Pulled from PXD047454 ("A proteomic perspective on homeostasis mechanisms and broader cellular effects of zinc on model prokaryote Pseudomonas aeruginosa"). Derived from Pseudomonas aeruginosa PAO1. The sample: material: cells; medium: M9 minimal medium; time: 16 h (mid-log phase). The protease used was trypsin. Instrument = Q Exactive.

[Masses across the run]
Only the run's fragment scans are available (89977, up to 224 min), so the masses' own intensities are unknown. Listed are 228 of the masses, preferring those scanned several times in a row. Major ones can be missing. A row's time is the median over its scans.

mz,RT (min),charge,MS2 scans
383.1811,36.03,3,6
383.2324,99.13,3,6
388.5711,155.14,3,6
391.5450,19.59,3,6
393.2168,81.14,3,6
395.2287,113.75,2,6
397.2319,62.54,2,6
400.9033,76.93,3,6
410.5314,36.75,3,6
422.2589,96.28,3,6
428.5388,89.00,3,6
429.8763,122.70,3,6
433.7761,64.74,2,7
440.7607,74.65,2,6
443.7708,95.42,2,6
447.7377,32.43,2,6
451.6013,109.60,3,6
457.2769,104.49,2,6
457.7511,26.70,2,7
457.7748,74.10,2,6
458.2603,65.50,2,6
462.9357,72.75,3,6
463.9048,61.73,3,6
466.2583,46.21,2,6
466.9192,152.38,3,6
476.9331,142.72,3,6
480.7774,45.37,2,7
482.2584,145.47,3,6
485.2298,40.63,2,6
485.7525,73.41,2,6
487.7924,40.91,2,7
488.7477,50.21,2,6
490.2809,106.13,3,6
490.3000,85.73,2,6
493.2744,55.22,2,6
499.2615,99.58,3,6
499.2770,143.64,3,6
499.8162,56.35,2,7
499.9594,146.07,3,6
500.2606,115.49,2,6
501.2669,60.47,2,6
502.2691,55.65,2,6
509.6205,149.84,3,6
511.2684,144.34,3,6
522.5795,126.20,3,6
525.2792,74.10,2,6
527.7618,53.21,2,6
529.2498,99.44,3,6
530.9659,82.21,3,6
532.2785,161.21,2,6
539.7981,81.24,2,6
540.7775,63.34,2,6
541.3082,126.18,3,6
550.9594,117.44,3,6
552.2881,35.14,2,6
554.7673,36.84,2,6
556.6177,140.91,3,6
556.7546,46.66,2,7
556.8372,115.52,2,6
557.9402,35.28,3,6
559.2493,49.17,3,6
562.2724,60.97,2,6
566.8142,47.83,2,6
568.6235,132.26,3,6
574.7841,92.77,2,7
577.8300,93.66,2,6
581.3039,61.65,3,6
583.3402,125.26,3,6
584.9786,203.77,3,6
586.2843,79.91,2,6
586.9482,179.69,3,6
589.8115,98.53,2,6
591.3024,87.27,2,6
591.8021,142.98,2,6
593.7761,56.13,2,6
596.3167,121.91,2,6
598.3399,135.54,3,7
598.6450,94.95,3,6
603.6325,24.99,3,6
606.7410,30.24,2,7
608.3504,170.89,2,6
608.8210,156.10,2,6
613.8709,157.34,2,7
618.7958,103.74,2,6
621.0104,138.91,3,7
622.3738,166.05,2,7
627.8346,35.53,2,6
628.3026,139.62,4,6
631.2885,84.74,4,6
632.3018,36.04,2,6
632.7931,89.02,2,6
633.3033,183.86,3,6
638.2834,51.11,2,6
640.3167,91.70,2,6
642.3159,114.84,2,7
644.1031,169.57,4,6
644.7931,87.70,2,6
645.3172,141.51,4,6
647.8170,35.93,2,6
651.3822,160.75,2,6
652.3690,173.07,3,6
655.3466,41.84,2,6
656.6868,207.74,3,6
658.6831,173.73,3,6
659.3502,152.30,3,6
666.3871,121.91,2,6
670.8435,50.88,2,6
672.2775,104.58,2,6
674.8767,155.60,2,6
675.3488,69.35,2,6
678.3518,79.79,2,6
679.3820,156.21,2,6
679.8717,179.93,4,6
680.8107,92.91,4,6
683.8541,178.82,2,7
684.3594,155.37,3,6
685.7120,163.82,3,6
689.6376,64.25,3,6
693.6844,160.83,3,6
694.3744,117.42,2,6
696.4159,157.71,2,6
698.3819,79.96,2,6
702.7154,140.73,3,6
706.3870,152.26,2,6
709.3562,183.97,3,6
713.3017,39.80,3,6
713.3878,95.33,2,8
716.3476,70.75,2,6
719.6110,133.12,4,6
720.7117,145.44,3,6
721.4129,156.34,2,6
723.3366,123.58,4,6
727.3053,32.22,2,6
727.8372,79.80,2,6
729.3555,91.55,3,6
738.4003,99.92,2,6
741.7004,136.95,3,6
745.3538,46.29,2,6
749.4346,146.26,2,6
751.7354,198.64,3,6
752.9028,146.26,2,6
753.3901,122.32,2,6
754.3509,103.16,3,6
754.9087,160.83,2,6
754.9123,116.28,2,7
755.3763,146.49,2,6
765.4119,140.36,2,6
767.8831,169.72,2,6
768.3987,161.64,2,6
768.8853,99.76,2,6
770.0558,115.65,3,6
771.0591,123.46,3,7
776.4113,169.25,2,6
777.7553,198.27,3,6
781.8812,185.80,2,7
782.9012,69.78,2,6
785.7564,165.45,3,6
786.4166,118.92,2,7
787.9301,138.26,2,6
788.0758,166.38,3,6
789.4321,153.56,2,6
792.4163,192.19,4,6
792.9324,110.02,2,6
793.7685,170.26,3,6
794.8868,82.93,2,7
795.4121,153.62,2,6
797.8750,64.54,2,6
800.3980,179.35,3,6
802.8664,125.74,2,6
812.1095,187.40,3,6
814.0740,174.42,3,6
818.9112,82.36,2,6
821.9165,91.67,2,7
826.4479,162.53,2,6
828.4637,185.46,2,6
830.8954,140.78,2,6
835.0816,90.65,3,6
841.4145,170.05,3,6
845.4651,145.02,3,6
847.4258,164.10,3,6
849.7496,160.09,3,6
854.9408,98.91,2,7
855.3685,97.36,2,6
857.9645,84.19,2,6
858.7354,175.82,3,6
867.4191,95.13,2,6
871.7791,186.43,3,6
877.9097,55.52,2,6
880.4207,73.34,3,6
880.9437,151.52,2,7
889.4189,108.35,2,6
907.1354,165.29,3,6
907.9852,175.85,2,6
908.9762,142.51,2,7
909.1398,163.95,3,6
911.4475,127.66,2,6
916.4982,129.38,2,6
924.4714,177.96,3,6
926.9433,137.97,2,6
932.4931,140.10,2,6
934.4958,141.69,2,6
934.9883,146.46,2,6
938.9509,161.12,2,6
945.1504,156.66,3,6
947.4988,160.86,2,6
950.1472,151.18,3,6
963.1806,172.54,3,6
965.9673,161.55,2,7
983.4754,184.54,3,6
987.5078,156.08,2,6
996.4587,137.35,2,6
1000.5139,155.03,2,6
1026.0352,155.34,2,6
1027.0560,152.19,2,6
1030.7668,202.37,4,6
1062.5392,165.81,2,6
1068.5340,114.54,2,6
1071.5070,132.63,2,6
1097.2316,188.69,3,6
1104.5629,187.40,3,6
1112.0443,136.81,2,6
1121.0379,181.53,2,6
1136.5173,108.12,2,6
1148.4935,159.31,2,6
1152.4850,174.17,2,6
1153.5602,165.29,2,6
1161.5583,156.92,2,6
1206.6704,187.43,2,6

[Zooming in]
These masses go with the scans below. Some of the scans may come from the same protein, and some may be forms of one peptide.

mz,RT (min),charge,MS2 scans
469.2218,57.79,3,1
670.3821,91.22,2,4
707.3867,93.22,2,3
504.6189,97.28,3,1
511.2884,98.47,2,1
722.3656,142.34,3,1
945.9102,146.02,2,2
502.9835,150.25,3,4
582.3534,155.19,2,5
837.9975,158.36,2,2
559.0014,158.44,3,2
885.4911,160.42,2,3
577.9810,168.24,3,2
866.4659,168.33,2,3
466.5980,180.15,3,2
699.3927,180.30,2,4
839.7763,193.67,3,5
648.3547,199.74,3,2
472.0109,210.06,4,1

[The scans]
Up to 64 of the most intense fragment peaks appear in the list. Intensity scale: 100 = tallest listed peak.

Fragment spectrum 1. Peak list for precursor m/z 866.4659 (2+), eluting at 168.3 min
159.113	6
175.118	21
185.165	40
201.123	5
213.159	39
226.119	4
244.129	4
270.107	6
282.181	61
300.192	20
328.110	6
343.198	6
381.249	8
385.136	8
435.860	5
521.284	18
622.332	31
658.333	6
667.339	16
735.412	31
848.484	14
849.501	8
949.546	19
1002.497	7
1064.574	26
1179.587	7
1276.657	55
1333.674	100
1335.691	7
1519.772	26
Peak assignments: 175.118 [y1], 521.284 [y4], 622.332 [y5], 735.412 [y6], 949.546 [y8], 1064.574 [y9], 1179.587 [y10], 1276.657 [y11], 1333.674 [y12], 667.339 [y12++], 1519.772 [y14], 213.159 [b2], 300.192 [b3], 658.333 [y12-H2O++], 282.181 [b3-H2O], 381.249 [b4-H2O], 185.165 [a2], 201.123 [int IS], 226.119 [int SVG-H2O], 244.129 [int SVG], 270.107 [int GPD], 385.136 [int GPDD]
Candidate sequences: {"VISVGPDDTLLTAFQR": "99%"}

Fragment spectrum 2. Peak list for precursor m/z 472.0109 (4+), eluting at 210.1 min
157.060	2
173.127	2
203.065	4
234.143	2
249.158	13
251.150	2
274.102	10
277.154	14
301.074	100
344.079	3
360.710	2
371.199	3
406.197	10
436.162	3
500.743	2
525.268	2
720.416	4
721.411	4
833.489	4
Peak assignments: 234.143 [y2], 371.199 [y3], 720.416 [y6], 360.710 [y6++], 833.489 [y7], 277.154 [b2], 406.197 [b3], 249.158 [a2], 274.102 [int SDA]
Candidate sequences: {"YLEFISDAIIHVLHSK": "90%"}

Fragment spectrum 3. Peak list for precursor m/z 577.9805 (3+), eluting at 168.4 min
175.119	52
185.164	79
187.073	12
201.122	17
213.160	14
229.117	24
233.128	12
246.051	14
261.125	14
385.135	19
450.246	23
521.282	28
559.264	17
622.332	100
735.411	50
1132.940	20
Same neutral mass as scan 1, at another charge and at about the same time. Shared peaks include scan 1's b2, y1, y4, y5 and y6.
Peak assignments: 175.119 [y1], 450.246 [y3], 521.282 [y4], 622.332 [y5], 735.411 [y6], 213.160 [b2], 185.164 [a2], 201.122 [int IS], 385.135 [int GPDD]
Candidate sequences: {"VISVGPDDTLLTAFQR": "90%"}

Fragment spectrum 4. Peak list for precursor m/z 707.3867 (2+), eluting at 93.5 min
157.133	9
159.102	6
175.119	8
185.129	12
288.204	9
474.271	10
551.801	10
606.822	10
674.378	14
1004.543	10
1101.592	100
Peak assignments: 175.119 [y1], 288.204 [y2], 474.271 [y4], 674.378 [y6], 1004.543 [y9], 1101.592 [y10], 185.129 [b2], 606.822 [y11-NH3++], 157.133 [a2]
Candidate sequences: {"IAQPTTQSLGELR": "99%"}

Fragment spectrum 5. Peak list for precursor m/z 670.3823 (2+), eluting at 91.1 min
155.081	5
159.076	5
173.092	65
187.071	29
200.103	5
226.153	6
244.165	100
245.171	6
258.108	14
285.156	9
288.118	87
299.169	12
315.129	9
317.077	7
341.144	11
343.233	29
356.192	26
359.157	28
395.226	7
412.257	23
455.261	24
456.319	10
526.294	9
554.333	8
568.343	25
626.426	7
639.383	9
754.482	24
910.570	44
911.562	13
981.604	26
Peak assignments: 244.165 [y2], 343.233 [y3], 456.319 [y4], 626.426 [y6], 754.482 [y7], 910.570 [y9], 981.604 [y10], 173.092 [b2], 288.118 [b3], 359.157 [b4], 226.153 [y2-H2O], 155.081 [b2-H2O], 341.144 [b4-H2O], 159.076 [int AD-CO], 187.071 [int AD], 200.103 [int QA], 258.108 [int ADA], 285.156 [int GVQ], 299.169 [int VQA], 315.129 [int DAAG], 356.192 [int AGVQ], 412.257 [int QAVI]
Candidate sequences: {"TADAAGVQAVIVPK": "99%"}

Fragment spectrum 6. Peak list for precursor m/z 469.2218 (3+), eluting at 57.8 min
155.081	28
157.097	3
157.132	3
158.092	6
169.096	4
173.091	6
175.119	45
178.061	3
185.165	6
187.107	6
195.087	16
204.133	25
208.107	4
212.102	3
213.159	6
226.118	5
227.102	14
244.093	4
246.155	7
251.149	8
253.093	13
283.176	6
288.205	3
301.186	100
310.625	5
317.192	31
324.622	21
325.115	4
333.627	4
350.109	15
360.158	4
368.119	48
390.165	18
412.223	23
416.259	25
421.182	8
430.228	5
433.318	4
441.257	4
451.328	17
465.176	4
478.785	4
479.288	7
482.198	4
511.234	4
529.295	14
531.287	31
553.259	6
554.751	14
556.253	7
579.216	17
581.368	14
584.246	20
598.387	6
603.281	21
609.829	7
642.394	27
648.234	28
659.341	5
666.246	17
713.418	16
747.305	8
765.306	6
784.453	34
Peak assignments: 175.119 [y1], 246.155 [y2], 317.192 [y3], 416.259 [y4], 531.287 [y5], 659.341 [y6], 195.087 [b2], 421.182 [b4], 584.246 [b5], 747.305 [b6], 158.092 [y1-NH3], 556.253 [a5], 390.165 [int PEY]
Candidate sequences: {"GHPEYYQDVAAR": "99%"}
Probably mixed in: HDDPNSVLVEPGK/3 at m/z 469.57, with 204.133 [y2], 253.093 [b2], 301.186 [y3], 368.119 [b3], 430.228 [y4], 529.295 [y5], 579.216 [b5], 666.246 [b6]

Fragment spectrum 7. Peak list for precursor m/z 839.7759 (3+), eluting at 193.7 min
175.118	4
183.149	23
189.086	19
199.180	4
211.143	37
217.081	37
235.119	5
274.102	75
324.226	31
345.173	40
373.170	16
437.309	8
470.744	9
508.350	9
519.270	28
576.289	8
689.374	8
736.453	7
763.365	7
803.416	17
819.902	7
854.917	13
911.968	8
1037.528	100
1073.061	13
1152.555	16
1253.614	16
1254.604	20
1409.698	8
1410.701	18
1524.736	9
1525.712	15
Peak assignments: 175.118 [y1], 519.270 [y4], 576.289 [y5], 689.374 [y6], 803.416 [y7], 470.744 [y8++], 1037.528 [y9], 1152.555 [y10], 1253.614 [y11], 1409.698 [y13], 854.917 [y16++], 1073.061 [y20++], 217.081 [b2], 274.102 [b3], 373.170 [b4], 189.086 [a2], 345.173 [a4], 183.149 [int PL-CO], 211.143 [int PL], 235.119 [int PH], 324.226 [int PLL], 437.309 [int PLLL], 508.350 [int PLLLA]
Candidate sequences: {"SEGVPLLLALDGVTDPHNLGAC[Carbamidomethyl]LR": "99%"}

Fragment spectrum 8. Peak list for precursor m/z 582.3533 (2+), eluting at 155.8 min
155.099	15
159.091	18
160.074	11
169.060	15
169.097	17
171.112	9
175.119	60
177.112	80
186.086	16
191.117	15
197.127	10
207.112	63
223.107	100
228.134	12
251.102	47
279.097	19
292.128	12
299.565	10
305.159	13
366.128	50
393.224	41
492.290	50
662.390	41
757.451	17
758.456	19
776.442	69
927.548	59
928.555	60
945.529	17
Peak assignments: none
Candidate sequences: unknown

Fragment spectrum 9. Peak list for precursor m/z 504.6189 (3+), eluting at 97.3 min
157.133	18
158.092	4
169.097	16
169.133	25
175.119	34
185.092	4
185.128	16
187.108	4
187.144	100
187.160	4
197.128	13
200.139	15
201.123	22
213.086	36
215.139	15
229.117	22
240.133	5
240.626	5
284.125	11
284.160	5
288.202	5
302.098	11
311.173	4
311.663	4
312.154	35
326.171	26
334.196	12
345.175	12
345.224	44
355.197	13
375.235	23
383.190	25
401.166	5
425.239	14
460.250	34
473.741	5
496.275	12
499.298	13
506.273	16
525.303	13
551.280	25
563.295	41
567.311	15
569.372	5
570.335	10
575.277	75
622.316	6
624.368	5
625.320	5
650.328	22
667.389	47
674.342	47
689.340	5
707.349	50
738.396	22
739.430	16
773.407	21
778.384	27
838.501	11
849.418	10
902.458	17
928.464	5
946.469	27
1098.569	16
Peak assignments: 175.119 [y1], 345.224 [y3], 460.250 [y4], 575.277 [y5], 674.342 [y6], 773.407 [y7], 902.458 [y8], 1098.569 [y10], 215.139 [b2], 739.430 [b7], 838.501 [b8], 158.092 [y1-NH3], 197.128 [b2-H2O], 187.144 [a2], 302.098 [int DDA], 326.171 [int PVE], 401.166 [int VDDA], 425.239 [int PVEV]
Candidate sequences: {"TIAKPVEVVDDAVR": "99%"}
Probably mixed in: LAPDVAPAAGSGMSLR/3 at m/z 504.93, with 185.128 [b2], 288.202 [y2], 375.235 [y3], 496.275 [b5], 506.273 [y4], 563.295 [y5], 567.311 [b6], 650.328 [y6], 707.349 [y7], 778.384 [y8], 849.418 [y9], 946.469 [y10]

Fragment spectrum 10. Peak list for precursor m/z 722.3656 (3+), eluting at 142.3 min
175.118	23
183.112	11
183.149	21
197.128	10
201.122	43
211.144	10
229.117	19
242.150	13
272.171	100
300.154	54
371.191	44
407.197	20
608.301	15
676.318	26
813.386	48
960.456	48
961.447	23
Peak assignments: none
Candidate sequences: no peptide assigned

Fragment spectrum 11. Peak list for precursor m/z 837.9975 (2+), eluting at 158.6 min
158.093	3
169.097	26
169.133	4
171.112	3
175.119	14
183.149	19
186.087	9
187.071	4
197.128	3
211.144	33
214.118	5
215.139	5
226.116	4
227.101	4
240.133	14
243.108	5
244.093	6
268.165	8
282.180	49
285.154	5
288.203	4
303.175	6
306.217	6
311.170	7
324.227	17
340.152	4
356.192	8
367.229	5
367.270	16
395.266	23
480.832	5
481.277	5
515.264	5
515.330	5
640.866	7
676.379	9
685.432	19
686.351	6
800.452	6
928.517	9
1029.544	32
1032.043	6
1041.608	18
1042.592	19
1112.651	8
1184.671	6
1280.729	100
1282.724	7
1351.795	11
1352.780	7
Peak assignments: 175.119 [y1], 303.175 [y2], 515.330 [y4], 685.432 [y6], 800.452 [y7], 928.517 [y8], 1041.608 [y9], 1112.651 [y10], 1280.729 [y12], 640.866 [y12++], 676.379 [y13++], 211.144 [b2], 324.227 [b3], 395.266 [b4], 158.093 [y1-NH3], 306.217 [b3-H2O], 183.149 [a2], 367.270 [a4], 169.097 [int AP], 171.112 [int AV], 187.071 [int DA], 240.133 [int APA], 244.093 [int QD], 282.180 [int PLA], 311.170 [int APAA], 481.277 [int PAALQ]
Candidate sequences: {"LPLAPAALQDAVLVQR": "99%"}

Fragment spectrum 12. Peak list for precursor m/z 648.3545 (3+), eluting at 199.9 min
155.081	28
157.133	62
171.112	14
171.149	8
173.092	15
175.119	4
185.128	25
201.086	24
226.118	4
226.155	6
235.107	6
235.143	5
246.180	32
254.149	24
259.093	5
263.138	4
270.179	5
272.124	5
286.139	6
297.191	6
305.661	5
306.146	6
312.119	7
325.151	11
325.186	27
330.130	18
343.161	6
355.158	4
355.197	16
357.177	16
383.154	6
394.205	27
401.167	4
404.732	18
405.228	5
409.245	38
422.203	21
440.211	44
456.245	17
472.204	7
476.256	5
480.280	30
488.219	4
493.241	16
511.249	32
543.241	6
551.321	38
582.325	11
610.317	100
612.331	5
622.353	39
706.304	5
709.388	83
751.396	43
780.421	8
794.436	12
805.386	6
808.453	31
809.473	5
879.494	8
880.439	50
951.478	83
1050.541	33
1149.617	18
Peak assignments: 246.180 [y2], 409.245 [y3], 480.280 [y4], 551.321 [y5], 622.353 [y6], 751.396 [y7], 880.439 [y8], 951.478 [y9], 1050.541 [y10], 1149.617 [y11], 185.128 [b2], 794.436 [b9], 157.133 [a2], 254.149 [int PGV], 270.179 [int AVV], 272.124 [int EAA], 286.139 [int VAD], 306.146 [int AAY], 312.119 [int AEE-H2O], 325.186 [int PGVA], 330.130 [int AEE], 343.161 [int GVAD], 357.177 [int VADA], 401.167 [int AEEA], 440.211 [int PGVAD], 511.249 [int PGVADA]
Candidate sequences: {"ALPGVADAVVVAEEAAAYVK": "99%"}

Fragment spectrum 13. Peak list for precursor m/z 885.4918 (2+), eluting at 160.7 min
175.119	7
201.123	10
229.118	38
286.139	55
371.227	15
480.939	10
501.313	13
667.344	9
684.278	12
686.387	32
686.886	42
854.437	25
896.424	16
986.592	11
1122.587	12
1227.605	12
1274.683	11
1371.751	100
Peak assignments: 175.119 [y1], 501.313 [y5], 986.592 [y10], 1274.683 [y14], 1371.751 [y15], 686.387 [y15++], 229.118 [b2], 286.139 [b3], 201.123 [a2], 686.886 [y15++ M+1]
Candidate sequences: {"VEGIPGGSSTGTLLAAALR": "90%"}

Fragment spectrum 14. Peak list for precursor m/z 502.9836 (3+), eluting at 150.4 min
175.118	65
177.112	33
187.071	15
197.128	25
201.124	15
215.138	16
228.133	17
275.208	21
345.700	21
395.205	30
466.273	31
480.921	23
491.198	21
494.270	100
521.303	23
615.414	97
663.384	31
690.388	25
Peak assignments: 275.208 [y2], 615.414 [y6], 395.205 [b4], 494.270 [b5], 690.388 [b7-H2O], 345.700 [b7-H2O++], 466.273 [b10-H2O++], 197.128 [int LT-H2O], 201.124 [int TV], 215.138 [int LT], 228.133 [int LGG]
Candidate sequences: {"HGTVVLTALGGILKK": "90%"}

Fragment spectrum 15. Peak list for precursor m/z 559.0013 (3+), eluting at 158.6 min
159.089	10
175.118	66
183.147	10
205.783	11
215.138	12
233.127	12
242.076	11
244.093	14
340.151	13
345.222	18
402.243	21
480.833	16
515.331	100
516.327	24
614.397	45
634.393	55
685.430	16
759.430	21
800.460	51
Same neutral mass as scan 11, in a different charge state and at about the same time. The peaks in common include scan 11's y1, y4, y6 and y7.
Peak assignments: 175.118 [y1], 402.243 [y3], 515.331 [y4], 614.397 [y5], 685.430 [y6], 800.460 [y7], 634.393 [b7], 183.147 [a2], 244.093 [int QD]
Candidate sequences: {"LPLAPAALQDAVLVQR": "90%"}

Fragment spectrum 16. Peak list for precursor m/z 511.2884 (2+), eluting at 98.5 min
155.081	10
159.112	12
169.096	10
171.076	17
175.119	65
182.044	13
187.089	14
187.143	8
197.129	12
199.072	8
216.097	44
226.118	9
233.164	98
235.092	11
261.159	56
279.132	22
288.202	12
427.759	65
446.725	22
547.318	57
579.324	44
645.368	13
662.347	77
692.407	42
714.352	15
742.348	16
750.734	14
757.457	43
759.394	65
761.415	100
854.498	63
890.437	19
Peak assignments: 175.119 [y1], 288.202 [y2], 547.318 [y5], 662.347 [y6], 761.415 [y7], 261.159 [b2], 233.164 [a2]
Candidate sequences: {"FLVDSATIR": "99%"}

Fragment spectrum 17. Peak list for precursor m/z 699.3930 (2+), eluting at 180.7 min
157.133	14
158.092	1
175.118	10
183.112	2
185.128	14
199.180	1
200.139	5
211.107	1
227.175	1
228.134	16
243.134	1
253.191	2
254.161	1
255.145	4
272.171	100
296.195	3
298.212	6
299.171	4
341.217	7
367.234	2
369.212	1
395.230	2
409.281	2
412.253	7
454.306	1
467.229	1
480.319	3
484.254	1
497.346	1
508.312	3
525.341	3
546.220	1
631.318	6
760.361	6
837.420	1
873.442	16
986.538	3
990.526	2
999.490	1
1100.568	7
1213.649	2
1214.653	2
Peak assignments: 175.118 [y1], 272.171 [y2], 484.254 [y4], 631.318 [y5], 760.361 [y6], 873.442 [y7], 986.538 [y8], 1100.568 [y9], 1213.649 [y10], 185.128 [b2], 298.212 [b3], 412.253 [b4], 525.341 [b5], 158.092 [y1-NH3], 254.161 [y2-H2O], 255.145 [y2-NH3], 467.229 [y4-NH3], 395.230 [b4-NH3], 508.312 [b5-NH3], 157.133 [a2], 497.346 [a5], 199.180 [int IL-CO], 200.139 [int LN-CO], 227.175 [int IL], 228.134 [int LN], 243.134 [int LE], 341.217 [int ILN], 1214.653 [y10 M+1]
Candidate sequences: {"AILNILEFPDPR": "99%"}

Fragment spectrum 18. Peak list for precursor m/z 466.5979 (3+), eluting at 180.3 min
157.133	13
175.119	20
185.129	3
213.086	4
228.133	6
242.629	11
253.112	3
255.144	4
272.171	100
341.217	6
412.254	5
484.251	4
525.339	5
Same neutral mass as scan 17, at another charge and at about the same time. The peaks in common include scan 17's b2, b4, b5, y1, y2 and y4.
Peak assignments: 175.119 [y1], 272.171 [y2], 484.251 [y4], 242.629 [y4++], 185.129 [b2], 412.254 [b4], 525.339 [b5], 255.144 [y2-NH3], 157.133 [a2], 213.086 [int PD], 228.133 [int LN], 341.217 [int ILN]
Candidate sequences: {"AILNILEFPDPR": "99%"}

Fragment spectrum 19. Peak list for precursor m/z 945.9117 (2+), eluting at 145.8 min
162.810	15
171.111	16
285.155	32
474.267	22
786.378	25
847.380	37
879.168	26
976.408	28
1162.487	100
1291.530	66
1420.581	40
Peak assignments: 474.267 [y4], 847.380 [y7], 976.408 [y8], 1162.487 [y9], 1291.530 [y10], 1420.581 [y11], 171.111 [b2], 285.155 [b3]
Candidate sequences: {"IGNWEEWEDEEELGR": "99%"}

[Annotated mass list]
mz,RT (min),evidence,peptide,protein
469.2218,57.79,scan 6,GHPEYYQDVAAR,Cysteine synthase B (Q9I6A1)
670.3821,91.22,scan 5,TADAAGVQAVIVPK,rlmB
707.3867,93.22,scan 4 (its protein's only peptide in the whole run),IAQPTTQSLGELR,Lipoprotein (Q9HWX0) (rests on one peptide)
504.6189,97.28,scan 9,TIAKPVEVVDDAVR,def
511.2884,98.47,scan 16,FLVDSATIR,DUF4823 domain-containing protein (Q9HZP3)
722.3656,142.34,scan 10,unknown,-
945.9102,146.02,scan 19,IGNWEEWEDEEELGR,DUF4823 domain-containing protein (Q9HZP3)
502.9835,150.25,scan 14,HGTVVLTALGGILKK,"MB of Equus caballus, a contaminant"
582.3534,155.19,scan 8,unknown,-
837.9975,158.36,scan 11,LPLAPAALQDAVLVQR,Probable major facilitator superfamily (MFS) transporter (Q9HWG1)
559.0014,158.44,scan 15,LPLAPAALQDAVLVQR,Probable major facilitator superfamily (MFS) transporter (Q9HWG1)
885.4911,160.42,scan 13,VEGIPGGSSTGTLLAAALR,Cysteine synthase B (Q9I6A1)
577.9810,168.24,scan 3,VISVGPDDTLLTAFQR,Cysteine synthase B (Q9I6A1)
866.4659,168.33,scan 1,VISVGPDDTLLTAFQR,Cysteine synthase B (Q9I6A1)
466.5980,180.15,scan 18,AILNILEFPDPR,def
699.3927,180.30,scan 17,AILNILEFPDPR,def
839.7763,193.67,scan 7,SEGVPLLLALDGVTDPHNLGAC[Carbamidomethyl]LR,rlmB
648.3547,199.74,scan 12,ALPGVADAVVVAEEAAAYVK,Probable major facilitator superfamily (MFS) transporter (Q9HWG1)
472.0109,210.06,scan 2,YLEFISDAIIHVLHSK,"MB of Equus caballus, a contaminant"

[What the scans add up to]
- Scans 1, 3, 6 and 13: 3 peptides of Cysteine synthase B (PA0399, Q9I6A1). These scans cover residues 124-135, 268-286 and 345-360 of its 457 residues.
- Scans 2 and 14: 2 peptides of Myoglobin (MB, P68082, Equus caballus), a common contaminant. These scans cover residues 65-79 and 104-119 of its 154 residues.
- Scans 5 and 7: 2 peptides of 23S rRNA (guanosine-2'-O-)-methyltransferase RlmB (rlmB, Q9HUM8). These scans cover residues 93-130 of its 248 residues.
- Scans 9, 17 and 18: 2 peptides of Peptide deformylase (def, Q9I7A8). These scans cover residues 2-13 and 16-29 of its 168 residues.
- Scans 11, 12 and 15: 2 peptides of Probable major facilitator superfamily (MFS) transporter (PA4233, Q9HWG1). These scans cover residues 403-418 and 421-440 of its 462 residues.
- Scans 16 and 19: 2 peptides of DUF4823 domain-containing protein (PA2955, Q9HZP3). These scans cover residues 130-144 and 163-171 of its 210 residues.